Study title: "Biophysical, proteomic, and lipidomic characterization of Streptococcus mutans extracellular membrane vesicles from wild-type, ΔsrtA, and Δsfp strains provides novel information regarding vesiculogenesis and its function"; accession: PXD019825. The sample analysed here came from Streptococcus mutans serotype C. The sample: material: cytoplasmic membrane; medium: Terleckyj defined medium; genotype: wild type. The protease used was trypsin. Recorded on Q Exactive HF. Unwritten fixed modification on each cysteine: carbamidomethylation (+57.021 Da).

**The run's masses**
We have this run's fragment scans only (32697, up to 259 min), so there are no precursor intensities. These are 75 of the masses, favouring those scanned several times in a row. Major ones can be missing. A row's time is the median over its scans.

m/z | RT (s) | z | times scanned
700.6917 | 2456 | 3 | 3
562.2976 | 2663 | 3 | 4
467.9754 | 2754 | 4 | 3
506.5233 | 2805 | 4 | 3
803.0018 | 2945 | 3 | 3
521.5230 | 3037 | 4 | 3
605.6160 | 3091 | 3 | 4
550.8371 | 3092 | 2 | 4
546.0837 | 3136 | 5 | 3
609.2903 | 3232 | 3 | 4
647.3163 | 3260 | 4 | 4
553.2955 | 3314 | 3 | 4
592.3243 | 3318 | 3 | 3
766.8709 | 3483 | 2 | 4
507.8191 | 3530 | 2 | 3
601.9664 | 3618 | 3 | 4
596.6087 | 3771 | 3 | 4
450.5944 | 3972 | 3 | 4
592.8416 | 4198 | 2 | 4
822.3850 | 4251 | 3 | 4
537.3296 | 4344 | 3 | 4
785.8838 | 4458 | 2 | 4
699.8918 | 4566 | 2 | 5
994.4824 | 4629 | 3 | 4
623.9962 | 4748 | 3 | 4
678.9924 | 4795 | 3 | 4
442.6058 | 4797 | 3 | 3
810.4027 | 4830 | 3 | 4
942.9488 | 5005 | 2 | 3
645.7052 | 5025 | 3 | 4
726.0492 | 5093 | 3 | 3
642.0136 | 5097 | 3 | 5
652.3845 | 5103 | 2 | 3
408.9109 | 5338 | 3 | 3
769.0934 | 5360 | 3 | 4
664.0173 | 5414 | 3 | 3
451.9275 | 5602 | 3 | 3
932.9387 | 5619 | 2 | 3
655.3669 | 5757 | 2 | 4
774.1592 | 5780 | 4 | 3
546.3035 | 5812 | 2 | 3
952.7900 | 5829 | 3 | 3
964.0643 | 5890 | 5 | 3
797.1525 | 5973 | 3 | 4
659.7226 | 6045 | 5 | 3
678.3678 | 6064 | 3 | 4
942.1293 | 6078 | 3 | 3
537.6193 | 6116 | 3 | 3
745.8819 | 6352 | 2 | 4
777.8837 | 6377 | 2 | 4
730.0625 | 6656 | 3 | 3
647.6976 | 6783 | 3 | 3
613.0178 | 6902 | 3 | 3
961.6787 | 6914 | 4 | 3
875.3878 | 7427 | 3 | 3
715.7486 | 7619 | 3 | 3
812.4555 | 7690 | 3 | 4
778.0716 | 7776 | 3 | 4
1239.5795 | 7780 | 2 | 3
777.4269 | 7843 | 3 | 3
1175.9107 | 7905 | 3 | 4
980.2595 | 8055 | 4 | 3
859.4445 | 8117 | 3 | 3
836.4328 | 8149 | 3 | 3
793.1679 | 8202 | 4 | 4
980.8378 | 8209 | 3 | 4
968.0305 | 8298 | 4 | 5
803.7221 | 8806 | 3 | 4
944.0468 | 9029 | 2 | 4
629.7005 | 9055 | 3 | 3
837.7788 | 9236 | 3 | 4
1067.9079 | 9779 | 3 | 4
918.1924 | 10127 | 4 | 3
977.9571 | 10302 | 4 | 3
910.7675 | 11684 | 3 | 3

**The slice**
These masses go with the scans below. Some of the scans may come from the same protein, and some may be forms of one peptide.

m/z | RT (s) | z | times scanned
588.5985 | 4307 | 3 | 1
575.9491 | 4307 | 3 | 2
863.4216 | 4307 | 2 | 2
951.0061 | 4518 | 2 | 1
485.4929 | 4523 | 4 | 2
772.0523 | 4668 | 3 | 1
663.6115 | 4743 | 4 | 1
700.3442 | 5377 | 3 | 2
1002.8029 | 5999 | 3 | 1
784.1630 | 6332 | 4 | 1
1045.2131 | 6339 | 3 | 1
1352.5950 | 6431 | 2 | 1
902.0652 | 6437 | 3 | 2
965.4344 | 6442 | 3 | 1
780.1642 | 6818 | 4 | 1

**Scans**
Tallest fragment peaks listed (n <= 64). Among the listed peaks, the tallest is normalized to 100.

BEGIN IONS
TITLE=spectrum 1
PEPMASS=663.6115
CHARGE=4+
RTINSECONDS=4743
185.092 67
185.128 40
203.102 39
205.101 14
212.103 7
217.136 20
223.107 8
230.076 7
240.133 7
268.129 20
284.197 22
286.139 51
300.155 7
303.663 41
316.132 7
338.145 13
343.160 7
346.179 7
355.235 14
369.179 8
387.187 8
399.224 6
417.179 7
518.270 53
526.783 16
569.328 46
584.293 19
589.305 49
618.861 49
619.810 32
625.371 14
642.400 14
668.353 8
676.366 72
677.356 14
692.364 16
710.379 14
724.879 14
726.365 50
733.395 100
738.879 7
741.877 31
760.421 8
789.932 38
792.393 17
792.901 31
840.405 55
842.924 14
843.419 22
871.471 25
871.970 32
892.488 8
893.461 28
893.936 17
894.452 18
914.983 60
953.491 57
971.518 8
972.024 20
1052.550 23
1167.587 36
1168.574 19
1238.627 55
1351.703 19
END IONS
Best match: LAVAPNGSISYINDVSASIHPITRR [99%]
Explained peaks: 733.395 [y13 2+] | 676.366 [y12 2+] | 914.983 [y16 2+] | 618.861 [y11 2+] | 569.328 [y10 2+] | 185.128 [b2] | 789.932 [y14 2+] | 871.970 [y15 2+ isotope] | 893.461 [b10-NH3] | 871.471 [y15 2+] | 284.197 [b3] | 692.364 [b8-H2O] | 724.879 [y13-NH3 2+] | 642.400 [y5] | 710.379 [b8] | 625.371 [y5-NH3] | 355.235 [b4] | 892.488 [b10-H2O] | 971.518 [y17 2+] | 343.160 [IND internal]
Likely co-fragmented peptide: TTTTTMIADVLNHAGQSAR, charge 3, m/z 663.33; its peaks: 203.102 [b2] | 518.270 [y5] | 589.305 [y6] | 726.365 [y7] | 840.405 [y8] | 953.491 [y9] | 1052.550 [y10] | 1167.587 [y11] | 1238.627 [y12] | 1351.703 [y13]

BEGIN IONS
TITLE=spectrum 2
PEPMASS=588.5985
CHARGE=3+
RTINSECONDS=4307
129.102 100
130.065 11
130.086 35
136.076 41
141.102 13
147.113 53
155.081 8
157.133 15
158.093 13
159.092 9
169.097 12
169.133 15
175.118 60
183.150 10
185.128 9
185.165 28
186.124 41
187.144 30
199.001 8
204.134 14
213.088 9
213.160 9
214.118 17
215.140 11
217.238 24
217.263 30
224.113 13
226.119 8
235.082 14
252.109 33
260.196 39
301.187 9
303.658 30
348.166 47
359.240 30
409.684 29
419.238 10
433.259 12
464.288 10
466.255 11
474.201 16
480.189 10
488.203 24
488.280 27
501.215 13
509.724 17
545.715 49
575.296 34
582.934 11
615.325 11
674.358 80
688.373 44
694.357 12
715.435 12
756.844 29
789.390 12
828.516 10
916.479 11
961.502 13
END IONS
Best match: NHFIPQAEDWEALR, carrying a calcium ion in place of two protons (+37.947 Da) at an undetermined site [40%]
Explained peaks: 674.358 [y5] | 175.118 [y1] | 545.715 [b9 2+] | 252.109 [b2] | 359.240 [y3] | 756.844 [y12 2+] | 488.280 [y4] | 488.203 [b8 2+] | 235.082 [b2-NH3] | 158.093 [y1-NH3] | 224.113 [a2] | 789.390 [y6] | 159.092 [imm W]

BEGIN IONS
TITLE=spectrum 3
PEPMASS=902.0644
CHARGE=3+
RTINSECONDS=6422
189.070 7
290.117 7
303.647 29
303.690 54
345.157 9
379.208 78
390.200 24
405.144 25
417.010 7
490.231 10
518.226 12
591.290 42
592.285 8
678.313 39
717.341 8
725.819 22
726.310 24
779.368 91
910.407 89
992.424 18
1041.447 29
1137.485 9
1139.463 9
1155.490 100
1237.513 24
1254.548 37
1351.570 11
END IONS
Best match: MGTDISCNLGSTNVVNMMTSPDFGR [99%]
Explained peaks: 1155.490 [y10] | 779.368 [y7] | 910.407 [y8] | 379.208 [y3] | 591.290 [y5] | 678.313 [y6] | 1254.548 [y11] | 1041.447 [y9] | 405.144 [b4] | 1237.513 [b12] | 725.819 [y13-NH3 2+] | 992.424 [b9] | 518.226 [b5] | 1351.570 [b13] | 490.231 [a5] | 1137.485 [y10-H2O] | 345.157 [VNM internal] | 189.070 [b2] | 290.117 [b3]

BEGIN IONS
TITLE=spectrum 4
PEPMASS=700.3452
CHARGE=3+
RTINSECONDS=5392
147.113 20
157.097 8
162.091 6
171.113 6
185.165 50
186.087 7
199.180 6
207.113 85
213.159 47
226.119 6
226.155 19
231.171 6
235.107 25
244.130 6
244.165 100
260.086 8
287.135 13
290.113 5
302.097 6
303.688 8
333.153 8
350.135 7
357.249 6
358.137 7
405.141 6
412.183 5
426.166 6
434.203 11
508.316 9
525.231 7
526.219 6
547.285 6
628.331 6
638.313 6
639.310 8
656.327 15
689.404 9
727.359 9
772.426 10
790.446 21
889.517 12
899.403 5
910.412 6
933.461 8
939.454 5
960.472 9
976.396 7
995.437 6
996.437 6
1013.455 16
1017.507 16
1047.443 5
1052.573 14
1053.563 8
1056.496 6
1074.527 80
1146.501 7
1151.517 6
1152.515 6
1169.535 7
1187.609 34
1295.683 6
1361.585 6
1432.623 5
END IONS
Best match: YADGSYFDKYVTGQFIPK [99%]
Explained peaks: 244.165 [y2] | 207.113 [a2] | 235.107 [b2] | 790.446 [y7] | 147.113 [y1] | 226.155 [y2-H2O] | 1052.573 [y9] | 287.135 [TGQ internal] | 889.517 [y8] | 434.203 [TGQF internal] | 772.426 [y7-H2O] | 689.404 [y6] | 260.086 [DGS internal] | 333.153 [GQF internal] | 350.135 [b3] | 1295.683 [y11] | 426.166 [YFD internal] | 357.249 [y3] | 1047.443 [b9]
Likely co-fragmented peptide: VLIGGGMTYTFLK, charge 2, m/z 700.39; its peaks: 213.159 [b2] | 508.316 [y4] | 1017.507 [y9] | 1074.527 [y10] | 1187.609 [y11]

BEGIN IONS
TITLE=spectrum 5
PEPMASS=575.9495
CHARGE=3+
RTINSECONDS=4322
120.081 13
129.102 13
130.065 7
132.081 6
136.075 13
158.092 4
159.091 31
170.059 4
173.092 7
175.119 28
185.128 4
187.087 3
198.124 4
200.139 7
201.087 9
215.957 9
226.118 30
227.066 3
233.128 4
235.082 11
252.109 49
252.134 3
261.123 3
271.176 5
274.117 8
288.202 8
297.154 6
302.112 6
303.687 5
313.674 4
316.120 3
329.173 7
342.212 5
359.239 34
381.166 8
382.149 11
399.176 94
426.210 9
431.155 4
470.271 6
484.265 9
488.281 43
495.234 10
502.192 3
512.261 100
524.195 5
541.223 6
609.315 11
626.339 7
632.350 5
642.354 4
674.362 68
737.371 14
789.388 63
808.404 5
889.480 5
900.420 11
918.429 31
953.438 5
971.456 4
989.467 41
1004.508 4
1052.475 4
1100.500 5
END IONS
Best match: NHFIPQAEDWEALR [99%]
Explained peaks: 512.261 [b4] | 399.176 [b3] | 674.362 [y5] | 789.388 [y6] | 252.109 [b2] | 488.281 [y4] | 989.467 [y8] | 359.239 [y3] | 918.429 [y7] | 159.091 [imm W] | 226.118 [PQ internal] | 175.119 [y1] | 737.371 [b6] | 120.081 [imm F] | 382.149 [b3-NH3] | 900.420 [y7-H2O] | 235.082 [b2-NH3] | 609.315 [b5] | 495.234 [y8 2+] | 484.265 [a4] | 201.087 [AE internal] | 288.202 [y2] | 274.117 [DW-CO internal] | 381.166 [b3-H2O] | 329.173 [y5-NH3 2+] | 173.092 [AE-CO internal] | 470.271 [y4-H2O] | 541.223 [PQAED internal] | 302.112 [DW internal] | 297.154 [PQA internal] | 1100.500 [y9-NH3] | 808.404 [b7] | 271.176 [y2-NH3] | 342.212 [y3-NH3] | 431.155 [EDW internal] | 1052.475 [b9] | 971.456 [y8-H2O] | 158.092 [y1-NH3] | 198.124 [PQ-CO internal] | 185.128 [AL internal] | 502.192 [AEDW internal]

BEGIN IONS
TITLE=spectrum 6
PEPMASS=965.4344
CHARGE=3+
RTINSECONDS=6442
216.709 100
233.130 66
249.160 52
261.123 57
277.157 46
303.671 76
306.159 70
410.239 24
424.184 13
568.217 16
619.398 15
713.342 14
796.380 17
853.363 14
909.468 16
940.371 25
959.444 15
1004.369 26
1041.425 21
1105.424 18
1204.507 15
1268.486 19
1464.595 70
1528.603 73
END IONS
Best match: IYYPAAGLSTDTIPYYTSAYDM(ox)DMR [85%]
Explained peaks: 1528.603 [y12] | 306.159 [y2] | 1464.595 [y12-CH4SO] | 249.160 [a2] | 277.157 [b2] | 1004.369 [y8] | 410.239 [PAAGL internal] | 1041.425 [y9-CH4SO] | 1268.486 [y10] | 1105.424 [y9] | 568.217 [y4] | 959.444 [p-H2O 3+] | 424.184 [YYP internal]

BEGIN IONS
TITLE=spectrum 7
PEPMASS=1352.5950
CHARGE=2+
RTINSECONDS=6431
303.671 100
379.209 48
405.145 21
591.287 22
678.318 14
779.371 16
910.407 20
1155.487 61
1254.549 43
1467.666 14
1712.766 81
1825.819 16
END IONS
Same neutral mass as scan 3, at another charge and at about the same time. The peaks in common include that scan's b4, y3, y5, y6, y7, y8, y10 and y11.
Best match: MGTDISCNLGSTNVVNMMTSPDFGR [90%]
Explained peaks: 1712.766 [y16] | 1155.487 [y10] | 379.209 [y3] | 1254.549 [y11] | 591.287 [y5] | 405.145 [b4] | 910.407 [y8] | 779.371 [y7] | 678.318 [y6] | 1467.666 [y13]

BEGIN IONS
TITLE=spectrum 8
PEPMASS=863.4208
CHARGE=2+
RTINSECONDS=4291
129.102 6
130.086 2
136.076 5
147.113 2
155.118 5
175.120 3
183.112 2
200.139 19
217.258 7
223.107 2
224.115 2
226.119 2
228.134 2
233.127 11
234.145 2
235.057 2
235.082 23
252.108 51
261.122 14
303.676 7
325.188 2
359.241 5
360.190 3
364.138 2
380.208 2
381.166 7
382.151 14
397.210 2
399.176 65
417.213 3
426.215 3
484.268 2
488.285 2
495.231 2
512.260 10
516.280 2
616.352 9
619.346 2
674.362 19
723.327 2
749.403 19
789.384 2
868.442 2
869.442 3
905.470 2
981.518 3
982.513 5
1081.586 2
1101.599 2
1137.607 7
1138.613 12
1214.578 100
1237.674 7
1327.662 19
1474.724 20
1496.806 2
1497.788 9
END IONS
Same neutral mass as scan 5, at another charge. Recurring here: that scan's b3, b4, y1, y3, y4, y5, y6 and y8 2+.
Best match: NHFIPQAEDWEALR [99%]
Explained peaks: 1214.578 [y10] | 399.176 [b3] | 252.108 [b2] | 235.082 [b2-NH3] | 1474.724 [y12] | 1327.662 [y11] | 674.362 [y5] | 382.151 [b3-NH3] | 512.260 [b4] | 381.166 [b3-H2O] | 359.241 [y3] | 175.120 [y1] | 789.384 [y6] | 224.115 [a2] | 484.268 [a4] | 495.231 [y8 2+] | 226.119 [PQ internal] | 488.285 [y4]

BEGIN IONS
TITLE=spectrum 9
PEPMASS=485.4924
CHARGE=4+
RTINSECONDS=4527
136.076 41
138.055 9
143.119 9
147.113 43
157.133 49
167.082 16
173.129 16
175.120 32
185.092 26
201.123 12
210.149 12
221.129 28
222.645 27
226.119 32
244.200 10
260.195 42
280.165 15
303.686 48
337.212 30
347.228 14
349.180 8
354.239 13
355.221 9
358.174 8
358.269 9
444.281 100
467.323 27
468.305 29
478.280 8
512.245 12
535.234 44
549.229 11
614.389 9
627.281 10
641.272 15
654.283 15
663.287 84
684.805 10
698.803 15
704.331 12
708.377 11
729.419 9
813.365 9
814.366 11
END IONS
Best match: ALTFVTDSSHIDAVPSIK plus a calcium ion in place of two protons (+37.947 Da), site not determined [90%]
Explained peaks: 444.281 [y4] | 663.287 [b12 2+] | 157.133 [a2] | 147.113 [y1] | 260.195 [y2] | 222.645 [y4 2+] | 185.092 [PS internal] | 173.129 [VT-CO internal] | 167.082 [PS-H2O internal] | 654.283 [b12-H2O 2+] | 698.803 [b13 2+] | 347.228 [y3] | 704.331 [y13 2+] | 201.123 [VT internal] | 549.229 [b10 2+] | 729.419 [y7] | 614.389 [y6]

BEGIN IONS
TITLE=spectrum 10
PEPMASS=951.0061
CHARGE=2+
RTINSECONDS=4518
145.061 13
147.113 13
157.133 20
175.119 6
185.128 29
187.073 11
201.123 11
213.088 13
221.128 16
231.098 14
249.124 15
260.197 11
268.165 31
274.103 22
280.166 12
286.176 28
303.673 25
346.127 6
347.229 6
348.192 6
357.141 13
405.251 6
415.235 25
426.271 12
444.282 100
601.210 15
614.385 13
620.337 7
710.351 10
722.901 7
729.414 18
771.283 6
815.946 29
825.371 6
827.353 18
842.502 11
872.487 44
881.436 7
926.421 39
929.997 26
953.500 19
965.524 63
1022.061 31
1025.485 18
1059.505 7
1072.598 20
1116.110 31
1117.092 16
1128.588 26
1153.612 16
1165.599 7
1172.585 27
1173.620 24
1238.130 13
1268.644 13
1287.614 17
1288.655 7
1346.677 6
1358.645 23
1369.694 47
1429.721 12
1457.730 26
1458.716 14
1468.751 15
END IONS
Compared with scan 9, the neutral mass is about 37.94 Da lighter. Shared peaks include that scan's y1, y2, y3, y4, y6 and y7.
Best match: ALTFVTDSSHIDAVPSIK [99%]
Explained peaks: 444.282 [y4] | 1369.694 [y13] | 268.165 [b3-H2O] | 185.128 [b2] | 286.176 [b3] | 1172.585 [b11] | 1457.730 [b14] | 415.235 [b4-H2O] | 1358.645 [b13] | 157.133 [a2] | 729.414 [y7] | 1287.614 [b12] | 1153.612 [y11] | 221.128 [TF-CO internal] | 1468.751 [y14] | 249.124 [TF internal] | 147.113 [y1] | 614.385 [y6] | 1268.644 [y12] | 426.271 [y4-H2O] | 842.502 [y8] | 260.197 [y2] | 187.073 [DA internal] | 201.123 [VT internal] | 1059.505 [b10] | 347.229 [y3] | 348.192 [TFV internal]

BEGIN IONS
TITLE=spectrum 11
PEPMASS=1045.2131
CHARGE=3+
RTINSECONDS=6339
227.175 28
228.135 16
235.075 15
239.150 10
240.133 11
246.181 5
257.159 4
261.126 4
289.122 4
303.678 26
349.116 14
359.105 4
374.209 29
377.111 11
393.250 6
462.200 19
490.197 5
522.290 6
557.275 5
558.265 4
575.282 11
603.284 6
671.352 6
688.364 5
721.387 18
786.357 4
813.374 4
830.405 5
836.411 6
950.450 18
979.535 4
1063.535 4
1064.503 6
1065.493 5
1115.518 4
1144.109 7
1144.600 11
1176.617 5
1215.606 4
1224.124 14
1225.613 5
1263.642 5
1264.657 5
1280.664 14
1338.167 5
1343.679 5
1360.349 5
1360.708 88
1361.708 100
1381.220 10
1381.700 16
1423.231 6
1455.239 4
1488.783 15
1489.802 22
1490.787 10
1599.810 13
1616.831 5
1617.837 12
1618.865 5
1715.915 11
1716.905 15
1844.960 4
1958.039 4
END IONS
Best match: IIM(ox)SNLCSEILQVQKPSLINDAQEFVK [99%]
Explained peaks: 1361.708 [y12 isotope] | 1360.708 [y12] | 374.209 [b3] | 227.175 [b2] | 462.200 [IM(ox)SN internal] | 950.450 [y8] | 721.387 [y6] | 1488.783 [y13] | 1716.905 [y15 isotope] | 349.116 [M(ox)SN internal] | 1599.810 [y14-NH3] | 377.111 [CSE internal] | 1715.915 [y15] | 575.282 [b5] | 522.290 [y4] | 393.250 [y3] | 671.352 [b6-NH3] | 836.411 [y7] | 688.364 [b6] | 490.197 [LCSE internal] | 1263.642 [y11] | 246.181 [y2] | 1343.679 [y12-NH3] | 557.275 [b5-H2O] | 1176.617 [y10] | 558.265 [b5-NH3] | 1063.535 [y9]

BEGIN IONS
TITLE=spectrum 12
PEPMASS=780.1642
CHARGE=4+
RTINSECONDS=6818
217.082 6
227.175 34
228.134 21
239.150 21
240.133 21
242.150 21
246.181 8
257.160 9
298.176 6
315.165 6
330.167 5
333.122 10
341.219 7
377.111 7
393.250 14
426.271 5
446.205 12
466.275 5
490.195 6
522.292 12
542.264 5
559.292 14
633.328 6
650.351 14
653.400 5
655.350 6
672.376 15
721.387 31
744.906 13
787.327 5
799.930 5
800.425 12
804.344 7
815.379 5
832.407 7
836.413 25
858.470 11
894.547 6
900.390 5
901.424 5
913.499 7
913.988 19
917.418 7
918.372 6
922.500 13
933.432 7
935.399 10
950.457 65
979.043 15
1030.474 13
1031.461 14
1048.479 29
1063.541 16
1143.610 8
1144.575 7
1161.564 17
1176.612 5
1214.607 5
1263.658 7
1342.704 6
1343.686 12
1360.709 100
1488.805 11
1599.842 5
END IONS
Against scan 11, the neutral mass is about 15.99 Da lighter. Recurring here: scan 11's y4, y6, y7, y8, y9, y11, y12 and y13. Shifted by that mass: scan 11's b5 to 559.292, b6 to 672.376.
Best match: IIMSNLCSEILQVQKPSLINDAQEFVK [99%]
Explained peaks: 1360.709 [y12] | 950.457 [y8] | 227.175 [b2] | 721.387 [y6] | 1048.479 [b9] | 836.413 [y7] | 228.134 [NL internal] | 242.150 [LQ internal] | 913.988 [y16-NH3 2+] | 1161.564 [b10] | 1063.541 [y9] | 672.376 [b6] | 979.043 [y17 2+] | 650.351 [y5] | 559.292 [b5] | 1031.461 [b9-NH3] | 393.250 [y3] | 1030.474 [b9-H2O] | 922.500 [y16 2+] | 744.906 [y13 2+] | 522.292 [y4] | 800.425 [y14-NH3 2+] | 1343.686 [y12-NH3] | 446.205 [IMSN internal] | 858.470 [y15 2+] | 1488.805 [y13] | 333.122 [MSN internal] | 257.160 [QK internal] | 1143.610 [y20 2+] | 246.181 [y2] | 832.407 [b7] | 1263.658 [y11] | 377.111 [CSE internal] | 933.432 [y8-NH3] | 913.499 [y16-H2O 2+] | 341.219 [LQV internal] | 298.176 [PSL internal] | 1342.704 [y12-H2O] | 490.195 [LCSE internal] | 315.165 [SNL internal] | 655.350 [b6-NH3] | 633.328 [y5-NH3] | 217.082 [SE internal] | 426.271 [KPSL internal] | 799.930 [y14-H2O 2+] | 901.424 [b8-H2O] | 330.167 [SEI internal] | 542.264 [b5-NH3] | 1599.842 [y14-NH3] | 815.379 [b7-NH3]

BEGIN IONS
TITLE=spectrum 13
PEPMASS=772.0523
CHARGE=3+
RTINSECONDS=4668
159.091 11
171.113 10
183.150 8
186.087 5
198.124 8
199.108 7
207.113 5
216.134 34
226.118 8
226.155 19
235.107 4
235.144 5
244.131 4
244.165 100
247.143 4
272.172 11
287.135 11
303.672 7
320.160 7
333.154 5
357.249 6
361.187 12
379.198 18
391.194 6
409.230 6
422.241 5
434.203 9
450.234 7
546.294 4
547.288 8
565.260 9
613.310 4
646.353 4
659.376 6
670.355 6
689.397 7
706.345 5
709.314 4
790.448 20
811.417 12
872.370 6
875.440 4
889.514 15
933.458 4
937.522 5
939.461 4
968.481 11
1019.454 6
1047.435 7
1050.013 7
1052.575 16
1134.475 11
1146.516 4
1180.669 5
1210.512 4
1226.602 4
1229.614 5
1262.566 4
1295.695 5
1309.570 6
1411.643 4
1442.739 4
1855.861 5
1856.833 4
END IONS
Against scan 4, this peptide measures about 215.12 Da heavier. Recurring here: that scan's y2, y3, y6, y7, y8, y9 and y11. Moved by the same mass: scan 4's b2 to 450.234 (b4 here), b3 to 565.260 (b5 here), b9 to 1262.566 (b11 here).
Best match: SKYADGSYFDKYVTGQFIPK [99%]
Explained peaks: 244.165 [y2] | 216.134 [b2] | 790.448 [y7] | 226.155 [y2-H2O] | 379.198 [b3] | 1052.575 [y9] | 889.514 [y8] | 361.187 [b3-H2O] | 968.481 [y17 2+] | 287.135 [TGQ internal] | 1134.475 [b10] | 434.203 [TGQF internal] | 565.260 [b5] | 198.124 [b2-H2O] | 1050.013 [y18 2+] | 450.234 [b4] | 689.397 [y6] | 199.108 [b2-NH3] | 391.194 [FDK internal] | 357.249 [y3] | 872.370 [b8] | 1019.454 [b9] | 1295.695 [y11] | 333.154 [GQF internal] | 207.113 [YA-CO internal] | 186.087 [GQ internal] | 1180.669 [y10] | 422.241 [a4] | 1262.566 [b11] | 875.440 [y15 2+] | 235.107 [YA internal] | 709.314 [b7] | 244.131 [DK internal]

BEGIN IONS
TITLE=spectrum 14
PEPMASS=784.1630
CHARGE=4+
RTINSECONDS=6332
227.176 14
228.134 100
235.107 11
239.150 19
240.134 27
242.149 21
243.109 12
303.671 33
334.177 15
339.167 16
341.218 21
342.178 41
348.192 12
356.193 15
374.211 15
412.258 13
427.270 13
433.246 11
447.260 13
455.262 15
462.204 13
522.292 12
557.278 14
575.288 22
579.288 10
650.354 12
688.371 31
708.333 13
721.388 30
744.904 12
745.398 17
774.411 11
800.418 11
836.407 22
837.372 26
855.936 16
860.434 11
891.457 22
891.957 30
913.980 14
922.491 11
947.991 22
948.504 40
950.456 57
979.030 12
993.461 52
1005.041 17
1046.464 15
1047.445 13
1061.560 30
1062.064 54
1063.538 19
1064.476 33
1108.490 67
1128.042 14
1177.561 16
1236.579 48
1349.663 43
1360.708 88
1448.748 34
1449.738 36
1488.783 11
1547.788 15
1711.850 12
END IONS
The same neutral mass as scan 11, in a different charge state and at about the same time. The peaks in common include scan 11's b5, b6, y4, y6, y7, y8, y9 and y12.
Best match: IIM(ox)SNLCSEILQVQKPSLINDAQEFVK [99%]
Explained peaks: 1360.708 [y12] | 950.456 [y8] | 1064.476 [b9] | 688.371 [b6] | 721.388 [y6] | 575.288 [b5] | 836.407 [y7] | 341.218 [LQV internal] | 1063.538 [y9] | 745.398 [y13 2+ isotope] | 1177.561 [b10] | 356.193 [QVQ internal] | 1046.464 [b9-H2O] | 374.211 [b3] | 227.176 [b2] | 557.278 [b5-H2O] | 913.980 [y16-NH3 2+] | 1047.445 [b9-NH3] | 462.204 [IM(ox)SN internal] | 744.904 [y13 2+] | 522.292 [y4] | 979.030 [y17 2+] | 650.354 [y5] | 800.418 [y14-NH3 2+] | 922.491 [y16 2+]
Likely co-fragmented peptide: VQNLLAYVVLKDGVEEQFER, charge 3, m/z 783.75; its peaks: 228.134 [b2] | 342.178 [b3] | 455.262 [b4] | 579.288 [y4] | 708.333 [y5] | 837.372 [y6] | 993.461 [y8] | 1108.490 [y9] | 1236.579 [y10] | 1349.663 [y11]

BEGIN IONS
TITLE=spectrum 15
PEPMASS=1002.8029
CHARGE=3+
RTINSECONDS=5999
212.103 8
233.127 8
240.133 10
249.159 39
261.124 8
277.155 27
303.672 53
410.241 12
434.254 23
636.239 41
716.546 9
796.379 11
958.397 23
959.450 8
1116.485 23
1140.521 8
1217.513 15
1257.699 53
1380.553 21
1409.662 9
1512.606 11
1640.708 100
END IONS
Against scan 6, this peptide measures about 112.11 Da heavier. Shared peaks include scan 6's b2. Shifted by that mass: scan 6's y8 to 1116.485 (y9 here), y9 to 1217.513 (y10 here), y12 to 1640.708 (y13 here).
Best match: IYYPAAGLSTDTIPYYTSAYDMDMRK [60%]
Explained peaks: 1640.708 [y13] | 249.159 [a2] | 277.155 [b2] | 434.254 [y3] | 958.397 [y7] | 1116.485 [y9] | 1217.513 [y10] | 410.241 [PAAGL internal] | 240.133 [PAA internal] | 261.124 [YP internal] | 233.127 [YP-CO internal]

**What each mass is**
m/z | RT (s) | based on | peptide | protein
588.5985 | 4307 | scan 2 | NHFIPQAEDWEALR plus a calcium ion in place of two protons (+37.947 Da), site not determined (only a guess) | Ribonucleoside-diphosphate reductase (Q8DV42), if the peptide is right
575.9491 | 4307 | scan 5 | NHFIPQAEDWEALR | Ribonucleoside-diphosphate reductase (Q8DV42)
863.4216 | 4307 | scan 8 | NHFIPQAEDWEALR | Ribonucleoside-diphosphate reductase (Q8DV42)
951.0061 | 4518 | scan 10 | ALTFVTDSSHIDAVPSIK | Ribonucleoside-diphosphate reductase (Q8DV42)
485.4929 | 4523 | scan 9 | ALTFVTDSSHIDAVPSIK plus a calcium ion in place of two protons (+37.947 Da), site not determined | Ribonucleoside-diphosphate reductase (Q8DV42)
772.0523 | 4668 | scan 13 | SKYADGSYFDKYVTGQFIPK | Ribonucleoside-diphosphate reductase (Q8DV42)
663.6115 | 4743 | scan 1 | LAVAPNGSISYINDVSASIHPITRR | Ribonucleoside-diphosphate reductase (Q8DV42)
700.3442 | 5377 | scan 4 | YADGSYFDKYVTGQFIPK | Ribonucleoside-diphosphate reductase (Q8DV42)
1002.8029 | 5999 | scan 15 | IYYPAAGLSTDTIPYYTSAYDMDMRK (uncertain) | Ribonucleoside-diphosphate reductase (Q8DV42), if the peptide is right
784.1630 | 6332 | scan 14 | IIM(ox)SNLCSEILQVQKPSLINDAQEFVK | Ribonucleoside-diphosphate reductase (Q8DV42)
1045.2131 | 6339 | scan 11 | IIM(ox)SNLCSEILQVQKPSLINDAQEFVK | Ribonucleoside-diphosphate reductase (Q8DV42)
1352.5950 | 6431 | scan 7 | MGTDISCNLGSTNVVNMMTSPDFGR | Ribonucleoside-diphosphate reductase (Q8DV42)
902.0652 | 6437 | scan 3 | MGTDISCNLGSTNVVNMMTSPDFGR | Ribonucleoside-diphosphate reductase (Q8DV42)
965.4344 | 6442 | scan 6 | IYYPAAGLSTDTIPYYTSAYDM(ox)DMR | Ribonucleoside-diphosphate reductase (Q8DV42)
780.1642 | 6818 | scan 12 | IIMSNLCSEILQVQKPSLINDAQEFVK | Ribonucleoside-diphosphate reductase (Q8DV42)

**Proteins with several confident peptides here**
- Scans 1, 3, 4, 5, 6, 7, 8, 9, 10, 11, 12, 13 and 14: 8 peptides of Ribonucleoside-diphosphate reductase (SMU_668c, Q8DV42). These scans cover residues 376-427, 435-452, 520-539, 549-562, 576-600 and 612-636 of its 719 residues. Scans 2 and 15 may belong here too.